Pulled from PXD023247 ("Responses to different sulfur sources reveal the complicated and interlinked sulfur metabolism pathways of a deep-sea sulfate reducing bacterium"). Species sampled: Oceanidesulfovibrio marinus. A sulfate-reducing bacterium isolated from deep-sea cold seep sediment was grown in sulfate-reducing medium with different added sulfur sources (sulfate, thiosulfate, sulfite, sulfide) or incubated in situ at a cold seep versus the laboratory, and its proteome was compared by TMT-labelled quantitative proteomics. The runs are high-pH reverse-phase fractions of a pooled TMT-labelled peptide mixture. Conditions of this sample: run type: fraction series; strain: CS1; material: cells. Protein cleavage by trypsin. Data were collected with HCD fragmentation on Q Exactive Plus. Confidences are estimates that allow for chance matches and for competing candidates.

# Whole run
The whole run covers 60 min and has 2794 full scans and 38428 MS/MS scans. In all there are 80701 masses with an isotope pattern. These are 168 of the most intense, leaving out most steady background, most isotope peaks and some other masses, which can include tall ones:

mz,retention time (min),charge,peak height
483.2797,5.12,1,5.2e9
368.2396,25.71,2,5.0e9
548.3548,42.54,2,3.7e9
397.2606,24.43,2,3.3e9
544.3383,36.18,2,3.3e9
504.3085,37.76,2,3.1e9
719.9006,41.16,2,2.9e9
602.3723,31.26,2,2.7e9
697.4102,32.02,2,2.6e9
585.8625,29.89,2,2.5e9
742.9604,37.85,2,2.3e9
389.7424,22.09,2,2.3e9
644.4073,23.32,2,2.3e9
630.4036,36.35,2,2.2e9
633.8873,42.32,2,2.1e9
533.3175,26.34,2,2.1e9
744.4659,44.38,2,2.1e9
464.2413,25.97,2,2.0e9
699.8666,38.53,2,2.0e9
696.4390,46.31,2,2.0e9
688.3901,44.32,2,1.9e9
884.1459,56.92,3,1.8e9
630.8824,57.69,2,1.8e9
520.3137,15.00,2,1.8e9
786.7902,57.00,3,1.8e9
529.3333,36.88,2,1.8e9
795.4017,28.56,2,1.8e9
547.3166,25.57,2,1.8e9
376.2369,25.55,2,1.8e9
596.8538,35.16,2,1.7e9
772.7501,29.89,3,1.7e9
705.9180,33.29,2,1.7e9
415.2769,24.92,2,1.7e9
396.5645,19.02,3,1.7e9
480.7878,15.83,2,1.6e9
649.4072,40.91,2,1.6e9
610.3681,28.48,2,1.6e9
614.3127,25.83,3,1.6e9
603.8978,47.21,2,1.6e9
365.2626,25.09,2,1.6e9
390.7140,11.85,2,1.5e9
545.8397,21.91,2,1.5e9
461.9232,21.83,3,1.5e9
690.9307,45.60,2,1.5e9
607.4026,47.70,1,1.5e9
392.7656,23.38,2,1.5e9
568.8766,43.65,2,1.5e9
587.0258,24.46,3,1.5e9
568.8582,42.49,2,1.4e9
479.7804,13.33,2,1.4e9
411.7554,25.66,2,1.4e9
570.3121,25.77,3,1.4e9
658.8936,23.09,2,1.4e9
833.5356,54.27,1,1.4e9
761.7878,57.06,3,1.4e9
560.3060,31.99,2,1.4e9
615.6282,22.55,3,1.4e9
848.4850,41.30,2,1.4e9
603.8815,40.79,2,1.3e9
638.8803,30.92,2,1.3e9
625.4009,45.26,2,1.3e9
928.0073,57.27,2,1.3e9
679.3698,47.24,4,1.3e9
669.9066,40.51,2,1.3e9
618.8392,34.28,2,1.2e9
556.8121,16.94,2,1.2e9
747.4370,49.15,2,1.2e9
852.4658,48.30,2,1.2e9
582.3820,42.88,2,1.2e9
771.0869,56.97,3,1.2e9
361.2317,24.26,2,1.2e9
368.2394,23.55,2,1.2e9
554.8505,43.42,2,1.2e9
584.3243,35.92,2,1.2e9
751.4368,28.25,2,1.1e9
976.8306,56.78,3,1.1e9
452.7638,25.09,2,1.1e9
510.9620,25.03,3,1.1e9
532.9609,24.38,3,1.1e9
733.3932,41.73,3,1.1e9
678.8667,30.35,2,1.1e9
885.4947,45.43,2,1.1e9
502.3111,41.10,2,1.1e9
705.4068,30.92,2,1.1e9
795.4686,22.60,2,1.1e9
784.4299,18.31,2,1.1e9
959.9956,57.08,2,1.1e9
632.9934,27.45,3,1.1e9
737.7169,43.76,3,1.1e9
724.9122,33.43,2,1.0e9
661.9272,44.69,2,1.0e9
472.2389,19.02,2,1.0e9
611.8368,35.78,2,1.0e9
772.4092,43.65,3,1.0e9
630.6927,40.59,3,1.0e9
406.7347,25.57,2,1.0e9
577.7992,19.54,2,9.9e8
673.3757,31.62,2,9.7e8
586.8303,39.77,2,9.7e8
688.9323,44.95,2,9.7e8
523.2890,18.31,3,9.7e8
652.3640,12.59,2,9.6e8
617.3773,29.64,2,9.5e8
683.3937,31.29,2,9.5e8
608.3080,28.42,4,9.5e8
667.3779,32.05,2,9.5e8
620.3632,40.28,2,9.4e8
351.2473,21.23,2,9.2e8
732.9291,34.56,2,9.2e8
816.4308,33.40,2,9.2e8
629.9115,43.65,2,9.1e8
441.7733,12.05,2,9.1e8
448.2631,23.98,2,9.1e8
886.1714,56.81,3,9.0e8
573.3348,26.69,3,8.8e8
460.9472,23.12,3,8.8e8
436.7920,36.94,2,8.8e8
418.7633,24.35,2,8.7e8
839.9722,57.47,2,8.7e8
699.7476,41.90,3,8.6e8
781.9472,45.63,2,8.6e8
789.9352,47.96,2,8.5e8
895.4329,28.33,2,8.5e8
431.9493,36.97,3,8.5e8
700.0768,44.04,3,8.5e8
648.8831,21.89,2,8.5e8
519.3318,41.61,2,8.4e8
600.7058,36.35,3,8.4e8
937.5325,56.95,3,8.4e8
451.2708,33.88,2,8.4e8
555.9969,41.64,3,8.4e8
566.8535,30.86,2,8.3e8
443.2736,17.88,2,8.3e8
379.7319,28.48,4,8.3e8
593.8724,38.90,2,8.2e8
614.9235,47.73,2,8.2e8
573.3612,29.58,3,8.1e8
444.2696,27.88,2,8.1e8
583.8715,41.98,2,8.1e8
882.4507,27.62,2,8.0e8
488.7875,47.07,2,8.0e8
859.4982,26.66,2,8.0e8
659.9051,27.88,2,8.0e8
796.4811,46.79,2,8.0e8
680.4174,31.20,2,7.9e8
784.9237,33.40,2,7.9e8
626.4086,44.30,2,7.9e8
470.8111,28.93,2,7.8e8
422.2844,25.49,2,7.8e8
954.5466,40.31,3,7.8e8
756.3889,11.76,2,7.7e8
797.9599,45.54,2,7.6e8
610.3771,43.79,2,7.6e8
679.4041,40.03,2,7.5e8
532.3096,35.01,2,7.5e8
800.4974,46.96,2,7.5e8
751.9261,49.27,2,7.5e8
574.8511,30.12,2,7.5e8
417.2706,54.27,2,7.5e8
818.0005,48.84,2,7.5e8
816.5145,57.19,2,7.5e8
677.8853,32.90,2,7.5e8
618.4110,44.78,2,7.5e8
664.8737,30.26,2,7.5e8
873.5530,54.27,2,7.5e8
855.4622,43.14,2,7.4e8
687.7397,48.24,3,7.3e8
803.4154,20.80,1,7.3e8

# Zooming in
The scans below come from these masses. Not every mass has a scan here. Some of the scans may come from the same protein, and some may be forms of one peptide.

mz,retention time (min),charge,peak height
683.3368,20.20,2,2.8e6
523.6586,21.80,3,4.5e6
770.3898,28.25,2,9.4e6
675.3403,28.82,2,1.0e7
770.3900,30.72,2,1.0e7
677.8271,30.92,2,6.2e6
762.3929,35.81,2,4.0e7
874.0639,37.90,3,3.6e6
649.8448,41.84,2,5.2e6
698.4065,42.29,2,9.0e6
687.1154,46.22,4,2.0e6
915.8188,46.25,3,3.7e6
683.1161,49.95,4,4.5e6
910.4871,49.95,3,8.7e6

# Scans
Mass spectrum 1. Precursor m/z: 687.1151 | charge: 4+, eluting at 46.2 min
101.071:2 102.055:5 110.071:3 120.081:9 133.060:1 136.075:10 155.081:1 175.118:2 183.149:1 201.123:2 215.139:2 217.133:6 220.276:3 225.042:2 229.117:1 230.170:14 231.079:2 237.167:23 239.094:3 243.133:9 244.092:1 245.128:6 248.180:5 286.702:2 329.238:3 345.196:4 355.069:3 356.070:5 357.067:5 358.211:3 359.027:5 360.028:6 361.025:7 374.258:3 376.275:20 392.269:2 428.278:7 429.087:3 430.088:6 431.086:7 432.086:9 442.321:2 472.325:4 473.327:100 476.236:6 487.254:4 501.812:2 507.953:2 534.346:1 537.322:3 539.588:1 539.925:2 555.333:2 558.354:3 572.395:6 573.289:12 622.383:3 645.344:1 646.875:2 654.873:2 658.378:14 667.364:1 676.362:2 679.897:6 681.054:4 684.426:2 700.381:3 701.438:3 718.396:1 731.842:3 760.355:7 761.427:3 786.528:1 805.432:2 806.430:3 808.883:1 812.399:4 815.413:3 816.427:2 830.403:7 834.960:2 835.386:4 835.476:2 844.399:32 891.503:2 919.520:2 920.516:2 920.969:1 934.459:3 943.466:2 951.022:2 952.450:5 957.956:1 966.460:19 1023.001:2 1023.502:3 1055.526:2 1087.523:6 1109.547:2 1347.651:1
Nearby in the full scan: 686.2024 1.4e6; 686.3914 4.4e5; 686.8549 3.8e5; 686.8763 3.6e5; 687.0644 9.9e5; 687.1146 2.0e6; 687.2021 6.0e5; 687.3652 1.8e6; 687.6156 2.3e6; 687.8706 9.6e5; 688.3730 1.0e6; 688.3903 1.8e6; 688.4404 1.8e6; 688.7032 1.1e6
Sequences that fit:
1. [+229.1629]-VINQYM[+15.9949]DTHN[+0.9840]GPAPFLEVPK[+229.1629] | 0.98
From: (Fe-S)-binding protein (DQK91_17340, A0A6P1ZEM3)
What each peak is: 101.071 is imm. Q | 102.055 is imm. E | 110.071 is imm. H | 120.081 is imm. F | 136.075 is imm. Y | 155.081 is internal-GP | 201.123 is internal-EV-CO | 215.139 is internal-LE-CO | 217.133 is internal-PF-CO | 229.117 is internal-EV | 230.170 is cleaved tag | 237.167 is y2++ | 243.133 is internal-LE | 245.128 is internal-PF | 286.702 is y3++ | 329.238 is b1+ | 358.211 is internal-PFL | 376.275 is y1+ | 442.321 is b2+ | 473.327 is y2+ | 487.254 is internal-PFLE | 572.395 is y3+ | 684.426 is b4+ | 701.438 is y4+ | 731.842 is b10++ | 760.355 is b11++ | 808.883 is b12++ | 835.386 is b13-H2O++ | 844.399 is b13++ | 966.460 is b15++ | 1023.001 is b16++ | 1023.502 is b16++ isotope | 1087.523 is b17++ | 1109.547 is b7+ | 1347.651 is b9+

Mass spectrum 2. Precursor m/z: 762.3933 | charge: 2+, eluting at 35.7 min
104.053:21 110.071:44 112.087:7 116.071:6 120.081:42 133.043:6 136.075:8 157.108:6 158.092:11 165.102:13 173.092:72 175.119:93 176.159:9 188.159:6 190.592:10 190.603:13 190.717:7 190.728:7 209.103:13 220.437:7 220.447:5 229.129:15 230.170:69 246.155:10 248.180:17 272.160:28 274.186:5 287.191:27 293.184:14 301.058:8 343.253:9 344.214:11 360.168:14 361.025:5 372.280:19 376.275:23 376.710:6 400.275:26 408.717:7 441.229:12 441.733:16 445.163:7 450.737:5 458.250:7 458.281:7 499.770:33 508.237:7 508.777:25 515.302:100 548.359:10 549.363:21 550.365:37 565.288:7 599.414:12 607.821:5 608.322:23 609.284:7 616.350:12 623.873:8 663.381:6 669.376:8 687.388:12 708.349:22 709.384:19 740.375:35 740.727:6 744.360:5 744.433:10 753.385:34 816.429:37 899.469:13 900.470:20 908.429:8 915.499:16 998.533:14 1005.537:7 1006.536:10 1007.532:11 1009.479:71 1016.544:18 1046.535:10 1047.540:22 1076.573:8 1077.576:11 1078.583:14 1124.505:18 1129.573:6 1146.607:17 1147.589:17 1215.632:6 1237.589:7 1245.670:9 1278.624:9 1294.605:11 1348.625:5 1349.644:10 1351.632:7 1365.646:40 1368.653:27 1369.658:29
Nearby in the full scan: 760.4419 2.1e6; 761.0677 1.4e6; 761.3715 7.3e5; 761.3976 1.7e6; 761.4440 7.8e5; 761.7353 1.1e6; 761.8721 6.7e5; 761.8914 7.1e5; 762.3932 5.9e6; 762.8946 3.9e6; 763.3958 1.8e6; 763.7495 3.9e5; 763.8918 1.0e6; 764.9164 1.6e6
Sequences that fit:
1. [+229.1629]-GIDTAEVTMMAR | 0.99
From: (Fe-S)-binding protein (DQK91_17340, A0A6P1ZEM3)
What each peak is: 104.053 is imm. M | 112.087 is imm. R-NH3 | 157.108 is y1-H2O+ | 158.092 is y1-NH3+ | 175.119 is y1+ | 229.129 is y2-NH3+ | 230.170 is cleaved tag | 246.155 is y2+ | 287.191 is b1+ | 360.168 is y3-NH3+ | 372.280 is a2+ | 400.275 is b2+ | 508.237 is y4+ | 515.302 is b3+ | 609.284 is y5+ | 616.350 is b4+ | 669.376 is b5-H2O+ | 687.388 is b5+ | 708.349 is y6+ | 753.385 is prec-H2O++ | 816.429 is b6+ | 908.429 is y8+ | 915.499 is b7+ | 998.533 is b8-H2O+ | 1009.479 is y9+ | 1016.544 is b8+ | 1124.505 is y10+ | 1129.573 is b9-H2O+ | 1147.589 is b9+ | 1237.589 is y11+ | 1278.624 is b10+

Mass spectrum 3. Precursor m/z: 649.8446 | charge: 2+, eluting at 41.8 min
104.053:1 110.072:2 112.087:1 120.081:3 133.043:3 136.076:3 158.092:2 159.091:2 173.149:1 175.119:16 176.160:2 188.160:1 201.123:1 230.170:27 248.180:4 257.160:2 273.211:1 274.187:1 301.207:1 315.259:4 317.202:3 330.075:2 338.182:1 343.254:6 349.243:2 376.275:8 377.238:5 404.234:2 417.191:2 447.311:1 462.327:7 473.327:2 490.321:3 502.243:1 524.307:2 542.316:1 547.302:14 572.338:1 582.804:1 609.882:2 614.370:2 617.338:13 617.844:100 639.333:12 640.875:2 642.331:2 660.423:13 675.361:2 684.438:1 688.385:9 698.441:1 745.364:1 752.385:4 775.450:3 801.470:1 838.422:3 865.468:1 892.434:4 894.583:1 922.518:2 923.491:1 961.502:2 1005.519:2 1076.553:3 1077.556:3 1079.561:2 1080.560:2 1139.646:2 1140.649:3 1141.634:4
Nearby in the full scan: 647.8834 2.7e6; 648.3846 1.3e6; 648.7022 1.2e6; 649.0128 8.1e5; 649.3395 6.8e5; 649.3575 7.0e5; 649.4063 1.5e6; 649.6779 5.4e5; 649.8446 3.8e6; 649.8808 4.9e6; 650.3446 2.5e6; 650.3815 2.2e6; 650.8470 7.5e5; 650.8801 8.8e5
Sequences that fit:
1. [+229.1629]-LFM[+15.9949]DIC[+57.0215]VR | 0.99
From: (Fe-S)-binding protein (DQK91_17340, A0A6P1ZEM3)
What each peak is: 104.053 is imm. M | 112.087 is imm. R-NH3 | 120.081 is imm. F | 133.043 is imm. C(cam) | 158.092 is y1-NH3+ | 175.119 is y1+ | 230.170 is cleaved tag | 257.160 is y2-NH3+ | 274.187 is y2+ | 315.259 is a1+ | 343.254 is b1+ | 417.191 is y3-NH3+ | 462.327 is a2+ | 490.321 is b2+ | 547.302 is y4+ | 617.844 is prec-CH4SO++ | 688.385 is b4-CH4SO+ | 745.364 is y6-CH4SO+ | 752.385 is b4+ | 801.470 is b5-CH4SO+ | 865.468 is b5+ | 892.434 is y7-CH4SO+ | 961.502 is b6-CH4SO+

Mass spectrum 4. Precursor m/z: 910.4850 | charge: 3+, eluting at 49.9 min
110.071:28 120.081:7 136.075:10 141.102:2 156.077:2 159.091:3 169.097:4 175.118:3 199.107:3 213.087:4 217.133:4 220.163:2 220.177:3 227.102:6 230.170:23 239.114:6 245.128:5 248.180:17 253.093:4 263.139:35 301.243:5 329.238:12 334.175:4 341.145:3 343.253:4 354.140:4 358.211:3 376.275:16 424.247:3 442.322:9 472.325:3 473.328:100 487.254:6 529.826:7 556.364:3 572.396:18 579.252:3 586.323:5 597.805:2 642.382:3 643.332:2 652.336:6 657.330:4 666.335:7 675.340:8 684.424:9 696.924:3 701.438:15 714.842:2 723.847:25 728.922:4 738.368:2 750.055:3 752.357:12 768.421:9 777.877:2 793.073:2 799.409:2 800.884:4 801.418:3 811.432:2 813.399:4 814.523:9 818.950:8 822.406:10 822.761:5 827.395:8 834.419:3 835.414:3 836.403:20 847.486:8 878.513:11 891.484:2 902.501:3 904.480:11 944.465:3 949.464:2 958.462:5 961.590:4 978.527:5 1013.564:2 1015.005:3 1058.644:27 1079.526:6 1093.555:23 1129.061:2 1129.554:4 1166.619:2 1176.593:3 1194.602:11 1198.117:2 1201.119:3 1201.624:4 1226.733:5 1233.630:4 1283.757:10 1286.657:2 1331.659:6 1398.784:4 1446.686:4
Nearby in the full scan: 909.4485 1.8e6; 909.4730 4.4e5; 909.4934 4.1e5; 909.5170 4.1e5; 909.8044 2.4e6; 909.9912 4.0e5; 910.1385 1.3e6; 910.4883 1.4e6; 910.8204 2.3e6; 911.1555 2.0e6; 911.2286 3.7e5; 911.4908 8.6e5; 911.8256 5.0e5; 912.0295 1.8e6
Relative to scan 1, this peptide measures about 16.00 Da lighter. The peaks in common include that scan's b1+, b2+, b4+, y1+, y2+, y3+ and y4+. Moved by the same mass, divided by the ion's charge: scan 1's b7+ to 1093.555, b9+ to 1331.659, b10++ to 723.847, b11++ to 752.357, b12++ to 800.884.
Sequences that fit:
1. [+229.1629]-VINQYMDTHN[+0.9840]GPAPFLEVPK[+229.1629] | 0.99
From: (Fe-S)-binding protein (DQK91_17340, A0A6P1ZEM3)
What each peak is: 110.071 is imm. H | 120.081 is imm. F | 136.075 is imm. Y | 141.102 is internal-PA-CO | 169.097 is internal-PA | 217.133 is internal-PF-CO | 230.170 is cleaved tag | 239.114 is internal-TH | 245.128 is internal-PF | 253.093 is internal-HN[+0.9840] | 301.243 is a1+ | 329.238 is b1+ | 341.145 is internal-N[+0.9840]GPA | 354.140 is internal-DTH | 358.211 is internal-PFL | 376.275 is y1+ | 442.322 is b2+ | 473.328 is y2+ | 487.254 is internal-PFLE | 529.826 is y7++ | 556.364 is b3+ | 572.396 is y3+ | 586.323 is internal-PFLEV | 642.382 is y10++ | 657.330 is b9-H2O++ | 666.335 is b9++ | 684.424 is b4+ | 701.438 is y4+ | 714.842 is b10-H2O++ | 723.847 is b10++ | 752.357 is b11++ | 768.421 is y12++ | 800.884 is b12++ | 814.523 is y5+ | 818.950 is y13++ | 827.395 is b13-H2O++ | 836.403 is b13++ | 847.486 is b5+ | 904.480 is prec-H2O+++ | 949.464 is b15-H2O++ | 958.462 is b15++ | 961.590 is y6+ | 978.527 is b6+ | 1015.005 is b16++ | 1058.644 is y7+ | 1079.526 is b17++ | 1093.555 is b7+ | 1129.061 is b18++ | 1129.554 is b18++ isotope | 1176.593 is b8-H2O+ | 1194.602 is b8+ | 1226.733 is y9+ | 1283.757 is y10+ | 1331.659 is b9+ | 1398.784 is y11+ | 1446.686 is b10+

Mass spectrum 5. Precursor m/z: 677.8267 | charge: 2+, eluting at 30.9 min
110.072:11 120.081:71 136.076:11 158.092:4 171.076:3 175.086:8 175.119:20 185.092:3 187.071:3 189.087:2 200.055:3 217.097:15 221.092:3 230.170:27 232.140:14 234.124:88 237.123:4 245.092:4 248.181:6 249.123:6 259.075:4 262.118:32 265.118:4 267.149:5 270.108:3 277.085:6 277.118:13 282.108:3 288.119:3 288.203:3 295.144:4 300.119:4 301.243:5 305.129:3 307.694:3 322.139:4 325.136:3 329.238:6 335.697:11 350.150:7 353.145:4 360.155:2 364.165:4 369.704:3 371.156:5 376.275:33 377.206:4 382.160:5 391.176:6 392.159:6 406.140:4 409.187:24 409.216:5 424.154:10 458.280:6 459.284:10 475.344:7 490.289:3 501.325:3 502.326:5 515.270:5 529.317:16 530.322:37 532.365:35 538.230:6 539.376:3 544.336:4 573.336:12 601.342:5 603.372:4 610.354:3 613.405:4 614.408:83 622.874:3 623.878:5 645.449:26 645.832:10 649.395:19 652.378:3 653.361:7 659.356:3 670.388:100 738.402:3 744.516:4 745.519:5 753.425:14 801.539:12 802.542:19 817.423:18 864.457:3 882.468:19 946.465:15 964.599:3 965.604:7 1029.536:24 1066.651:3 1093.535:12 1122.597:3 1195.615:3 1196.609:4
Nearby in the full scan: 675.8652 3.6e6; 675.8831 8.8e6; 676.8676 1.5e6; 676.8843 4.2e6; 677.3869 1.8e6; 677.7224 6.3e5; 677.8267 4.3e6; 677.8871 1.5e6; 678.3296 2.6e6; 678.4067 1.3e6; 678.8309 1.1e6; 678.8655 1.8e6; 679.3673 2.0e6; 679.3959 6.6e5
Sequences that fit:
1. NFFEM[+15.9949]PPSTIR | 0.99
From: (Fe-S)-binding protein (DQK91_17340, A0A6P1ZEM3)
What each peak is: 120.081 is imm. F | 158.092 is y1-NH3+ | 175.119 is y1+ | 234.124 is a2+ | 245.092 is b2-NH3+ | 262.118 is b2+ | 288.203 is y2+ | 335.697 is y6++ | 391.176 is b3-H2O+ | 392.159 is b3-NH3+ | 406.140 is internal-FEM[+15.9949]-H2O | 409.187 is b3+ | 409.216 is y7++ | 424.154 is internal-FEM[+15.9949] | 538.230 is b4+ | 573.336 is y5+ | 652.378 is y6-H2O+ | 653.361 is y6-NH3+ | 670.388 is y6+ | 753.425 is y7-CH4SO+ | 817.423 is y7+ | 882.468 is y8-CH4SO+ | 946.465 is y8+ | 1029.536 is y9-CH4SO+ | 1093.535 is y9+

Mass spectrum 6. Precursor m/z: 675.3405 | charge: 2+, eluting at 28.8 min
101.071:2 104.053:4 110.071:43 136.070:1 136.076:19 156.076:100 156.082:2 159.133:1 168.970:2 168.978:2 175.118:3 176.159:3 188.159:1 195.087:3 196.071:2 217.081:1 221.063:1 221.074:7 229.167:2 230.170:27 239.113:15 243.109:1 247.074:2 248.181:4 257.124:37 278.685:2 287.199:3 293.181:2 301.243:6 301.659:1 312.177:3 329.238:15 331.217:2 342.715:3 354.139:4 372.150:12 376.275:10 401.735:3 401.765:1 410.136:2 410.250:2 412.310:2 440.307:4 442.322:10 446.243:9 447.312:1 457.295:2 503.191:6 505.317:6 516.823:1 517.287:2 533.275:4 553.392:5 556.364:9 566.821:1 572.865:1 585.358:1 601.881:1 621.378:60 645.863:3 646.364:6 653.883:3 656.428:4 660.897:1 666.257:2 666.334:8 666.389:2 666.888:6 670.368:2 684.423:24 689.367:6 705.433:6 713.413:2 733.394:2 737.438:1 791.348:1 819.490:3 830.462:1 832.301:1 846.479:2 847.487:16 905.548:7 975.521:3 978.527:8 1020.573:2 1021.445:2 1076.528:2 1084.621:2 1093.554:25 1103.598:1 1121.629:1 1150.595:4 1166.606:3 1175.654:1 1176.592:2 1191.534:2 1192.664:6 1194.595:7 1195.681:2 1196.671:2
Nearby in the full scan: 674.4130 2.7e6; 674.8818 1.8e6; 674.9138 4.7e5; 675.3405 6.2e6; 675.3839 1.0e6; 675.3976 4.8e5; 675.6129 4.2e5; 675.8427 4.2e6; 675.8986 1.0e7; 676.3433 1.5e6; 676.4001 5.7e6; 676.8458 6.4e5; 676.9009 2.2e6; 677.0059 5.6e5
Relative to scan 4, this peptide measures about 1379.77 Da lighter. Recurring here: that scan's b1+, b2+, b3+, b4+, b5+, b6+, b7+ and b8+.
Sequences that fit:
1. [+229.1629]-VINQYMDTH | 0.99
From: (Fe-S)-binding protein (DQK91_17340, A0A6P1ZEM3)
What each peak is: 101.071 is imm. Q | 104.053 is imm. M | 110.071 is imm. H | 136.076 is imm. Y | 156.076 is y1+ | 217.081 is internal-DT | 230.170 is cleaved tag | 239.113 is y2-H2O+ | 243.109 is internal-NQ | 247.074 is internal-MD | 257.124 is y2+ | 301.243 is a1+ | 329.238 is b1+ | 354.139 is y3-H2O+ | 372.150 is y3+ | 410.136 is internal-YMD | 442.322 is b2+ | 503.191 is y4+ | 556.364 is b3+ | 656.428 is a4+ | 666.257 is y5+ | 666.334 is prec-H2O++ | 684.423 is b4+ | 819.490 is a5+ | 830.462 is b5-NH3+ | 847.487 is b5+ | 978.527 is b6+ | 1021.445 is y8+ | 1076.528 is b7-NH3+ | 1093.554 is b7+ | 1166.606 is a8+ | 1176.592 is b8-H2O+ | 1194.595 is b8+

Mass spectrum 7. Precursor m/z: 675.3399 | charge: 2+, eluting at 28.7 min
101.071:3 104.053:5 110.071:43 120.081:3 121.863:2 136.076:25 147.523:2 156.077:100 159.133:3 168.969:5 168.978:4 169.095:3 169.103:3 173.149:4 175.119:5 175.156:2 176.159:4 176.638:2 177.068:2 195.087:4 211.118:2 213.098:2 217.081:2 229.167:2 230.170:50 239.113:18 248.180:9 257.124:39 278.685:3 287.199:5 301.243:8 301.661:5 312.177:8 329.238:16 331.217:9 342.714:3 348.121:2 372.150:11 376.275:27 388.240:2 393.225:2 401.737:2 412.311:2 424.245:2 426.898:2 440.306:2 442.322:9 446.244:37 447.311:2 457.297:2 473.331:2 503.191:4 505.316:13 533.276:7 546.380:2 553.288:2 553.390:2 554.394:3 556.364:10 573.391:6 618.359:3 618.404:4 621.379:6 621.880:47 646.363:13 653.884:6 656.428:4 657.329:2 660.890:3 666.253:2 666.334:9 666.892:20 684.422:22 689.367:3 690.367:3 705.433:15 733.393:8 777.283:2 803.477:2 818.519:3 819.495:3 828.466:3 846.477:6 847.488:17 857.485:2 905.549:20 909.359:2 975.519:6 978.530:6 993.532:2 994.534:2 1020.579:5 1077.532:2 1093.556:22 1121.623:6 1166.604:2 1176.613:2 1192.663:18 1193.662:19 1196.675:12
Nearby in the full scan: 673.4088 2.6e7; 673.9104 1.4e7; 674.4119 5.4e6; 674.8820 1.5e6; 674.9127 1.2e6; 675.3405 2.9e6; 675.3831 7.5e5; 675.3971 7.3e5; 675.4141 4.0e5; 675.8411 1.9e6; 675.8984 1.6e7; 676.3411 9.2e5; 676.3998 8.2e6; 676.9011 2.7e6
The same precursor as scan 6 and at about the same time. Shared peaks include that scan's b5+, b6+, b7+, y1+, y2+, y3+, y4+ and y5+.
Sequences that fit:
1. [+229.1629]-VINQYMDTH | 0.99
From: (Fe-S)-binding protein (DQK91_17340, A0A6P1ZEM3)
What each peak is: 101.071 is imm. Q | 104.053 is imm. M | 110.071 is imm. H | 136.076 is imm. Y | 156.077 is y1+ | 217.081 is internal-DT | 230.170 is cleaved tag | 239.113 is y2-H2O+ | 257.124 is y2+ | 301.243 is a1+ | 329.238 is b1+ | 348.121 is internal-MDT | 372.150 is y3+ | 442.322 is b2+ | 503.191 is y4+ | 556.364 is b3+ | 656.428 is a4+ | 666.253 is y5+ | 666.334 is prec-H2O++ | 684.422 is b4+ | 777.283 is y6-NH3+ | 819.495 is a5+ | 847.488 is b5+ | 978.530 is b6+ | 1093.556 is b7+

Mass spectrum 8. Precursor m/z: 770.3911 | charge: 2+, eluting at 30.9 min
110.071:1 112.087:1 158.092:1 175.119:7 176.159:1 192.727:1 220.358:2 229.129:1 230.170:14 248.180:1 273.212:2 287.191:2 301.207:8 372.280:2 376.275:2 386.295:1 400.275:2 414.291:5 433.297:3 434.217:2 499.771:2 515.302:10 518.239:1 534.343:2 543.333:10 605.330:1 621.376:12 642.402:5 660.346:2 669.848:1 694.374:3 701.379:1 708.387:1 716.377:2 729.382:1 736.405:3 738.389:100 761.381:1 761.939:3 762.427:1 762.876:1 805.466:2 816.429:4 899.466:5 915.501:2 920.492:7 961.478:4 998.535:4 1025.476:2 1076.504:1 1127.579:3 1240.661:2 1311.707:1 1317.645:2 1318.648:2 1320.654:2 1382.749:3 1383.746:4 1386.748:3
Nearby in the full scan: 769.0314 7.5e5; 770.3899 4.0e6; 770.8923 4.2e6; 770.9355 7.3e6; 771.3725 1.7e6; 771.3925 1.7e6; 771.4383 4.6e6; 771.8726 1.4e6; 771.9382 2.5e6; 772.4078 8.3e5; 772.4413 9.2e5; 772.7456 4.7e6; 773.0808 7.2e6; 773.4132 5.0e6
Sequences that fit:
1. [+229.1629]-GIDTAEVTM[+15.9949]MAR | 0.45
2. [+229.1629]-GIDTAEVTMM[+15.9949]AR | 0.30
3. none of these | 0.25
From: (Fe-S)-binding protein (DQK91_17340, A0A6P1ZEM3), if the peptide is right
What each peak is under the best match: 112.087 is imm. R-NH3 | 158.092 is y1-NH3+ | 175.119 is y1+ | 229.129 is y2-NH3+ | 230.170 is cleaved tag | 287.191 is b1+ | 372.280 is a2+ | 400.275 is b2+ | 515.302 is b3+ | 660.346 is y6-CH4SO+ | 738.389 is prec-CH4SO++ | 761.381 is prec-H2O++ | 816.429 is b6+ | 915.501 is b7+ | 961.478 is y9-CH4SO+ | 998.535 is b8-H2O+ | 1025.476 is y9+ | 1076.504 is y10-CH4SO+

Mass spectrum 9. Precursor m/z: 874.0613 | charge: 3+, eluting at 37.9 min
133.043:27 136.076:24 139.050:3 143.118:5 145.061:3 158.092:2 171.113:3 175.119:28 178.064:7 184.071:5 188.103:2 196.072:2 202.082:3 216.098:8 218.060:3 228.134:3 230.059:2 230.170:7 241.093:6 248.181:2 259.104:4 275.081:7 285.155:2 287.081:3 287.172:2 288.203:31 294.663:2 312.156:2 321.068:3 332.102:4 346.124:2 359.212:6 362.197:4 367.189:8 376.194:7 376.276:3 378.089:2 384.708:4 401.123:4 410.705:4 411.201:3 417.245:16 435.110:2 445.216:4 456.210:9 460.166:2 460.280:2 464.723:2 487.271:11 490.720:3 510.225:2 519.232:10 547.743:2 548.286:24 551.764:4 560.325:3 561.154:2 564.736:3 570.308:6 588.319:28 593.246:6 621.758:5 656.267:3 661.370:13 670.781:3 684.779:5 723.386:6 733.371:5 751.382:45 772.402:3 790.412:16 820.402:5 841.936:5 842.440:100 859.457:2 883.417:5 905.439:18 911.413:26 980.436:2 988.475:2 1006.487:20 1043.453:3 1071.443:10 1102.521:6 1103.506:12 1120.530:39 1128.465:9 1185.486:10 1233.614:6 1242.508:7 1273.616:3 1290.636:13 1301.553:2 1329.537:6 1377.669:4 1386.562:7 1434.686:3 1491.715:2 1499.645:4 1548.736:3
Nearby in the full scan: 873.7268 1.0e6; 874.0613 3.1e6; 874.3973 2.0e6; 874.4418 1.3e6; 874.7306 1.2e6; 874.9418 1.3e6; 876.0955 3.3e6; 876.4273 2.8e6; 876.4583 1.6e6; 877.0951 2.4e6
Sequences that fit:
1. [+229.1629]-EQTYC[+57.0215]C[+57.0215]GGGSGLNTDEIMEIR isolated at M+1 | 0.99
From: (Fe-S)-binding protein (DQK91_17340, A0A6P1ZEM3)
What each peak is: 133.043 is imm. C(cam) | 136.076 is imm. Y | 143.118 is internal-GL-CO | 145.061 is internal-GS | 158.092 is y1-NH3+ | 171.113 is internal-GL | 175.119 is y1+ | 184.071 is internal-GGS-H2O | 188.103 is internal-NT-CO | 202.082 is internal-GGS | 216.098 is internal-NT | 218.060 is internal-C[+57.0215]G | 228.134 is internal-LN | 230.170 is cleaved tag | 259.104 is internal-GGGS | 275.081 is internal-C[+57.0215]GG | 285.155 is internal-GLN | 288.203 is y2+ | 321.068 is internal-C[+57.0215]C[+57.0215] | 332.102 is internal-C[+57.0215]GGG | 346.124 is internal-TDE | 359.212 is b1+ | 378.089 is internal-C[+57.0215]C[+57.0215]G | 417.245 is y3+ | 435.110 is internal-C[+57.0215]C[+57.0215]GG | 460.166 is internal-NTDE | 487.271 is b2+ | 548.286 is y4+ | 551.764 is y9-H2O++ | 560.325 is a3+ | 570.308 is b3-H2O+ | 588.319 is b3+ | 661.370 is y5+ | 723.386 is a4+ | 733.371 is b4-H2O+ | 751.382 is b4+ | 772.402 is y6-H2O+ | 790.412 is y6+ | 883.417 is a5+ | 905.439 is y7+ | 911.413 is b5+ | 988.475 is y8-H2O+ | 1006.487 is y8+ | 1043.453 is a6+ | 1071.443 is b6+ | 1102.521 is y9-H2O+ | 1103.506 is y9-NH3+ | 1120.530 is y9+ | 1128.465 is b7+ | 1185.486 is b8+ | 1233.614 is y10+ | 1242.508 is b9+ | 1273.616 is y11-NH3+ | 1290.636 is y11+ | 1301.553 is a10+ | 1329.537 is b10+ | 1377.669 is y12+ | 1386.562 is b11+ | 1434.686 is y13+ | 1491.715 is y14+ | 1499.645 is b12+ | 1548.736 is y15+

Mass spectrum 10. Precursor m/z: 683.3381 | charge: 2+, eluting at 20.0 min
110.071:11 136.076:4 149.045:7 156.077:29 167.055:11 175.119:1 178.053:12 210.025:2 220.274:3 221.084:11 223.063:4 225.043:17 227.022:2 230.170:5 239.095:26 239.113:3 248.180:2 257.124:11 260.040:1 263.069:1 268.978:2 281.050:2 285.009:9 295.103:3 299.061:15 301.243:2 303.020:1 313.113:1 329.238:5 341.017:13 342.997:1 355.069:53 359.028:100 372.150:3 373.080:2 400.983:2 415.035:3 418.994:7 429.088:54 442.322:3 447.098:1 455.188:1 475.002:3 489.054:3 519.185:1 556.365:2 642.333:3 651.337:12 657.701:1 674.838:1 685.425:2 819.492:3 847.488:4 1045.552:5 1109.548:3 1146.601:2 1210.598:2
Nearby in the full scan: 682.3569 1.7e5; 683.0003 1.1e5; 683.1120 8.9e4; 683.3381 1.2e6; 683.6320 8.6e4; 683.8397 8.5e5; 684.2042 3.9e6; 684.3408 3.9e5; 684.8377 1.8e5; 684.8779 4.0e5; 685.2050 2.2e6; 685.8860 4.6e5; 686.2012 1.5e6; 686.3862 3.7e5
Compared with scan 6, the neutral mass is about 16.00 Da heavier. The peaks in common include scan 6's b1+, b2+, b3+, b5+, y1+, y2+ and y3+. Shifted by that mass: scan 6's b7+ to 1109.548, b8+ to 1210.598, y4+ to 519.185.
Sequences that fit:
1. [+229.1629]-VINQYM[+15.9949]DTH | 0.99
From: (Fe-S)-binding protein (DQK91_17340, A0A6P1ZEM3)
What each peak is: 110.071 is imm. H | 136.076 is imm. Y | 156.077 is y1+ | 230.170 is cleaved tag | 239.113 is y2-H2O+ | 257.124 is y2+ | 301.243 is a1+ | 329.238 is b1+ | 372.150 is y3+ | 442.322 is b2+ | 455.188 is y4-CH4SO+ | 519.185 is y4+ | 556.365 is b3+ | 651.337 is prec-CH4SO++ | 819.492 is a5+ | 847.488 is b5+ | 1045.552 is b7-CH4SO+ | 1109.548 is b7+ | 1146.601 is b8-CH4SO+ | 1210.598 is b8+

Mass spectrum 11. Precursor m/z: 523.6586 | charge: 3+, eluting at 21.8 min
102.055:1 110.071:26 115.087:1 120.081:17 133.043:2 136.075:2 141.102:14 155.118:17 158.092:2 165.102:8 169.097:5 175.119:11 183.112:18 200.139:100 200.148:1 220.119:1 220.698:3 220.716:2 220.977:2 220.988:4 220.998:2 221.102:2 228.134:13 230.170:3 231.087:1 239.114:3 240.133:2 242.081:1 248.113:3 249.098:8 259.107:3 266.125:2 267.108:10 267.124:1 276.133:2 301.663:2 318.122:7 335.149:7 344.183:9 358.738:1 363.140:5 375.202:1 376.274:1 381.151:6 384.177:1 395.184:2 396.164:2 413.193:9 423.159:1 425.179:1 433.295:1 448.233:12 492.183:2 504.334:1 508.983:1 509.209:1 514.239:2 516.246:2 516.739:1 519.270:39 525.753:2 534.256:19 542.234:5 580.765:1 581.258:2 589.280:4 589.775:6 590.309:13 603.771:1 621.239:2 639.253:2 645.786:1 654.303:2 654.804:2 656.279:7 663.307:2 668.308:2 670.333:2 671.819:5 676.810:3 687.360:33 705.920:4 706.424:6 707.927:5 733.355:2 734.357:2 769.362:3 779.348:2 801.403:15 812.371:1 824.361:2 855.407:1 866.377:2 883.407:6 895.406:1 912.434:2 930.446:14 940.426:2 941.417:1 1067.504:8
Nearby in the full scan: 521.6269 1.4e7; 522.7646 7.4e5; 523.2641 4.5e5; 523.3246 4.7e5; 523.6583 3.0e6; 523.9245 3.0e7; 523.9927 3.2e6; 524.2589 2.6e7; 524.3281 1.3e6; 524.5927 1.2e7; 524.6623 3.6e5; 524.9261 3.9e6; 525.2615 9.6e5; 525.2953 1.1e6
Sequences that fit:
1. [+229.1629]-K[+229.1629]EFTTAGK[+229.1629] | 0.55
2. none of these | 0.45
From: (Fe-S)-binding protein (DQK91_17340, A0A6P1ZEM3), if the peptide is right
What each peak is: 102.055 is imm. E | 120.081 is imm. F | 230.170 is cleaved tag | 358.738 is b2++ | 376.274 is y1+ | 433.295 is y2+ | 504.334 is y3+ | 706.424 is y5+

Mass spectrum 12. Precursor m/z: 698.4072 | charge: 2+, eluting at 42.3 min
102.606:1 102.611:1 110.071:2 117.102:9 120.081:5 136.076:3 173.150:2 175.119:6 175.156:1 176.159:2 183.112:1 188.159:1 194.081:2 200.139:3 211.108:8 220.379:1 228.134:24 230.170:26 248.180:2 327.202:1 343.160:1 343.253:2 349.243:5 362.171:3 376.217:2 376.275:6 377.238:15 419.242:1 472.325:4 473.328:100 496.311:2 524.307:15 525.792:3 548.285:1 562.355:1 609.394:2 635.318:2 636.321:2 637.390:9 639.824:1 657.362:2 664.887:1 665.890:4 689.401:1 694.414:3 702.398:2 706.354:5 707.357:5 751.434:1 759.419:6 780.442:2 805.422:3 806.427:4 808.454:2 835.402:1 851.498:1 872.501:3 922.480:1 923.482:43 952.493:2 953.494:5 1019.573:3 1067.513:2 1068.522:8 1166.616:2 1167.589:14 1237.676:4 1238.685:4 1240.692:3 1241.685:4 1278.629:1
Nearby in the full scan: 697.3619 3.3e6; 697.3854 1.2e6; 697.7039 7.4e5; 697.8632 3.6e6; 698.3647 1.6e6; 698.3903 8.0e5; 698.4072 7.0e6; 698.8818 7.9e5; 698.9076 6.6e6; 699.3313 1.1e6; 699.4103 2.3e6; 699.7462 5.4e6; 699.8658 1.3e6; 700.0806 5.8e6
Sequences that fit:
1. [+229.1629]-FFIGGGDPK[+229.1629] | 0.99
From: (Fe-S)-binding protein (DQK91_17340, A0A6P1ZEM3)
What each peak is: 120.081 is imm. F | 228.134 is internal-IGG | 230.170 is cleaved tag | 349.243 is a1+ | 376.275 is y1+ | 377.238 is b1+ | 473.328 is y2+ | 496.311 is a2+ | 524.307 is b2+ | 609.394 is a3+ | 637.390 is b3+ | 689.401 is prec-H2O++ | 694.414 is b4+ | 702.398 is y5+ | 751.434 is b5+ | 759.419 is y6+ | 808.454 is b6+ | 872.501 is y7+ | 923.482 is b7+ | 1019.573 is y8+

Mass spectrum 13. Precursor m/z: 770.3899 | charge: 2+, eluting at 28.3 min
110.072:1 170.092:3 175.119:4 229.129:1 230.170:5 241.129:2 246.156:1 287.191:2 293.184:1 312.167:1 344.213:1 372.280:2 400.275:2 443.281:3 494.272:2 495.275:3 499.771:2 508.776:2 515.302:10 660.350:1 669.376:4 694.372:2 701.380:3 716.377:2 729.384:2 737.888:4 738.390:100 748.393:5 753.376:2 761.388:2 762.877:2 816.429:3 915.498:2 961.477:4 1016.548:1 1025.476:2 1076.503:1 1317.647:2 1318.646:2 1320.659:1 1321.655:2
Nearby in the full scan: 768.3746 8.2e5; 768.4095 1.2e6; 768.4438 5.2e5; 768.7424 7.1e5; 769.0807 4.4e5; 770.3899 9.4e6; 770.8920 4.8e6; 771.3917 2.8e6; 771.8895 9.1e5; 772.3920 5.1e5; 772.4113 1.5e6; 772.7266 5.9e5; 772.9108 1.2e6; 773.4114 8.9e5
Compared with scan 2, this peptide measures about 15.99 Da heavier. The peaks in common include scan 2's b1+, b2+, b3+, b6+, b7+, b8+, y1+ and y2+. Moved by the same mass: that scan's y9+ to 1025.476.
Sequences that fit:
1. [+229.1629]-GIDTAEVTM[+15.9949]MAR | 0.50
2. [+229.1629]-GIDTAEVTMM[+15.9949]AR | 0.50
From: (Fe-S)-binding protein (DQK91_17340, A0A6P1ZEM3)
What each peak is under the best match: 175.119 is y1+ | 229.129 is y2-NH3+ | 230.170 is cleaved tag | 246.156 is y2+ | 287.191 is b1+ | 372.280 is a2+ | 400.275 is b2+ | 515.302 is b3+ | 660.350 is y6-CH4SO+ | 669.376 is b5-H2O+ | 738.390 is prec-CH4SO++ | 761.388 is prec-H2O++ | 816.429 is b6+ | 915.498 is b7+ | 961.477 is y9-CH4SO+ | 1016.548 is b8+ | 1025.476 is y9+ | 1076.503 is y10-CH4SO+

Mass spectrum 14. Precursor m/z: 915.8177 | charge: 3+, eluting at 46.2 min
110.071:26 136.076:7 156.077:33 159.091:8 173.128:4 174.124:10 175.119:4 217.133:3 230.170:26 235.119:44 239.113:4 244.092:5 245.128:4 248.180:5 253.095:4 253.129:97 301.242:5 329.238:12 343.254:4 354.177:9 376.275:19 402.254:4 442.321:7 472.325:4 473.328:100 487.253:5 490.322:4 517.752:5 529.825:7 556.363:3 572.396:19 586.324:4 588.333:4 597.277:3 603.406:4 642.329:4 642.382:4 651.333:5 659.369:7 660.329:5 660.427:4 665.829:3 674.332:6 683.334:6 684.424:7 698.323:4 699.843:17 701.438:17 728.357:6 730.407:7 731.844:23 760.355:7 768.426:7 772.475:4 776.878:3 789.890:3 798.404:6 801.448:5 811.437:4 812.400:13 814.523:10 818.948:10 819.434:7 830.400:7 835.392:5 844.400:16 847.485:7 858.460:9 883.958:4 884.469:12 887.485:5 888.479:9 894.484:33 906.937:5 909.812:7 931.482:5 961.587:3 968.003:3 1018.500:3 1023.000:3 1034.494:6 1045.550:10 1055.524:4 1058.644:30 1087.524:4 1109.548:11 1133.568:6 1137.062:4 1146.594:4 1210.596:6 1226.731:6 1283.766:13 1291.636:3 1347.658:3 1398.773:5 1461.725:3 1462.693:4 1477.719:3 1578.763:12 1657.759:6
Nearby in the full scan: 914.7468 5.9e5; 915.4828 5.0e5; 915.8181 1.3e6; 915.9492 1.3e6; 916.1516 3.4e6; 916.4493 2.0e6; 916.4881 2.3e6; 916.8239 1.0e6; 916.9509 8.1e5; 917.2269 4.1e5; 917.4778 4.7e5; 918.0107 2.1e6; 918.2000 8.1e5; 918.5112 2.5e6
The same neutral mass as scan 1, in a different charge state and at about the same time. Recurring here: scan 1's b11++, b13++, b16++, b17++, y1+, y2+, y3+ and y4+.
Sequences that fit:
1. [+229.1629]-VINQYM[+15.9949]DTHN[+0.9840]GPAPFLEVPK[+229.1629] | 0.99
From: (Fe-S)-binding protein (DQK91_17340, A0A6P1ZEM3)
What each peak is: 110.071 is imm. H | 136.076 is imm. Y | 217.133 is internal-PF-CO | 230.170 is cleaved tag | 239.113 is internal-TH | 245.128 is internal-PF | 253.095 is internal-HN[+0.9840] | 301.242 is a1+ | 329.238 is b1+ | 376.275 is y1+ | 442.321 is b2+ | 473.328 is y2+ | 487.253 is internal-PFLE | 529.825 is y7++ | 556.363 is b3+ | 572.396 is y3+ | 586.324 is internal-PFLEV | 642.382 is y10++ | 674.332 is b9++ | 684.424 is b4+ | 701.438 is y4+ | 731.844 is b10++ | 760.355 is b11++ | 768.426 is y12++ | 814.523 is y5+ | 818.948 is y13++ | 835.392 is b13-H2O++ | 844.400 is b13++ | 847.485 is b5+ | 894.484 is prec-CH4SO+++ | 909.812 is prec-H2O+++ | 961.587 is y6+ | 1023.000 is b16++ | 1045.550 is b7-CH4SO+ | 1058.644 is y7+ | 1087.524 is b17++ | 1109.548 is b7+ | 1137.062 is b18++ | 1146.594 is b8-CH4SO+ | 1210.596 is b8+ | 1226.731 is y9+ | 1283.766 is y10+ | 1347.658 is b9+ | 1398.773 is y11+ | 1462.693 is b10+

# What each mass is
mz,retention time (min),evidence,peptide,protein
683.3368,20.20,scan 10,[+229.1629]-VINQYM[+15.9949]DTH,(Fe-S)-binding protein (A0A6P1ZEM3)
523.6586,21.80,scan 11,[+229.1629]-K[+229.1629]EFTTAGK[+229.1629] (uncertain),"(Fe-S)-binding protein (A0A6P1ZEM3), if the peptide is right"
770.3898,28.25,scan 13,[+229.1629]-GIDTAEVTM[+15.9949]MAR (site uncertain),(Fe-S)-binding protein (A0A6P1ZEM3)
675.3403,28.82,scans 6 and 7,[+229.1629]-VINQYMDTH,(Fe-S)-binding protein (A0A6P1ZEM3)
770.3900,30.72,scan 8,[+229.1629]-GIDTAEVTM[+15.9949]MAR (only a guess),"(Fe-S)-binding protein (A0A6P1ZEM3), if the peptide is right"
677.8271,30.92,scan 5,NFFEM[+15.9949]PPSTIR,(Fe-S)-binding protein (A0A6P1ZEM3)
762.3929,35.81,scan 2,[+229.1629]-GIDTAEVTMMAR,(Fe-S)-binding protein (A0A6P1ZEM3)
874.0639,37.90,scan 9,[+229.1629]-EQTYC[+57.0215]C[+57.0215]GGGSGLNTDEIMEIR isolated at M+1,(Fe-S)-binding protein (A0A6P1ZEM3)
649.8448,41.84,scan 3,[+229.1629]-LFM[+15.9949]DIC[+57.0215]VR,(Fe-S)-binding protein (A0A6P1ZEM3)
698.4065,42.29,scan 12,[+229.1629]-FFIGGGDPK[+229.1629],(Fe-S)-binding protein (A0A6P1ZEM3)
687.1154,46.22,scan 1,[+229.1629]-VINQYM[+15.9949]DTHN[+0.9840]GPAPFLEVPK[+229.1629],(Fe-S)-binding protein (A0A6P1ZEM3)
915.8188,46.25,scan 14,[+229.1629]-VINQYM[+15.9949]DTHN[+0.9840]GPAPFLEVPK[+229.1629],(Fe-S)-binding protein (A0A6P1ZEM3)
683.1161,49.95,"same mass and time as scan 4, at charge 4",[+229.1629]-VINQYMDTHN[+0.9840]GPAPFLEVPK[+229.1629],(Fe-S)-binding protein (A0A6P1ZEM3)
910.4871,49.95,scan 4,[+229.1629]-VINQYMDTHN[+0.9840]GPAPFLEVPK[+229.1629],(Fe-S)-binding protein (A0A6P1ZEM3)

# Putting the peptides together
- Scans 1, 2, 3, 4, 5, 6, 7, 9, 10, 12, 13 and 14: 7 peptides of (Fe-S)-binding protein (DQK91_17340, A0A6P1ZEM3). These scans cover residues 87-94, 104-112, 174-185, 332-351 and 423-454 of its 535 residues. Scans 8 and 11 may belong here too.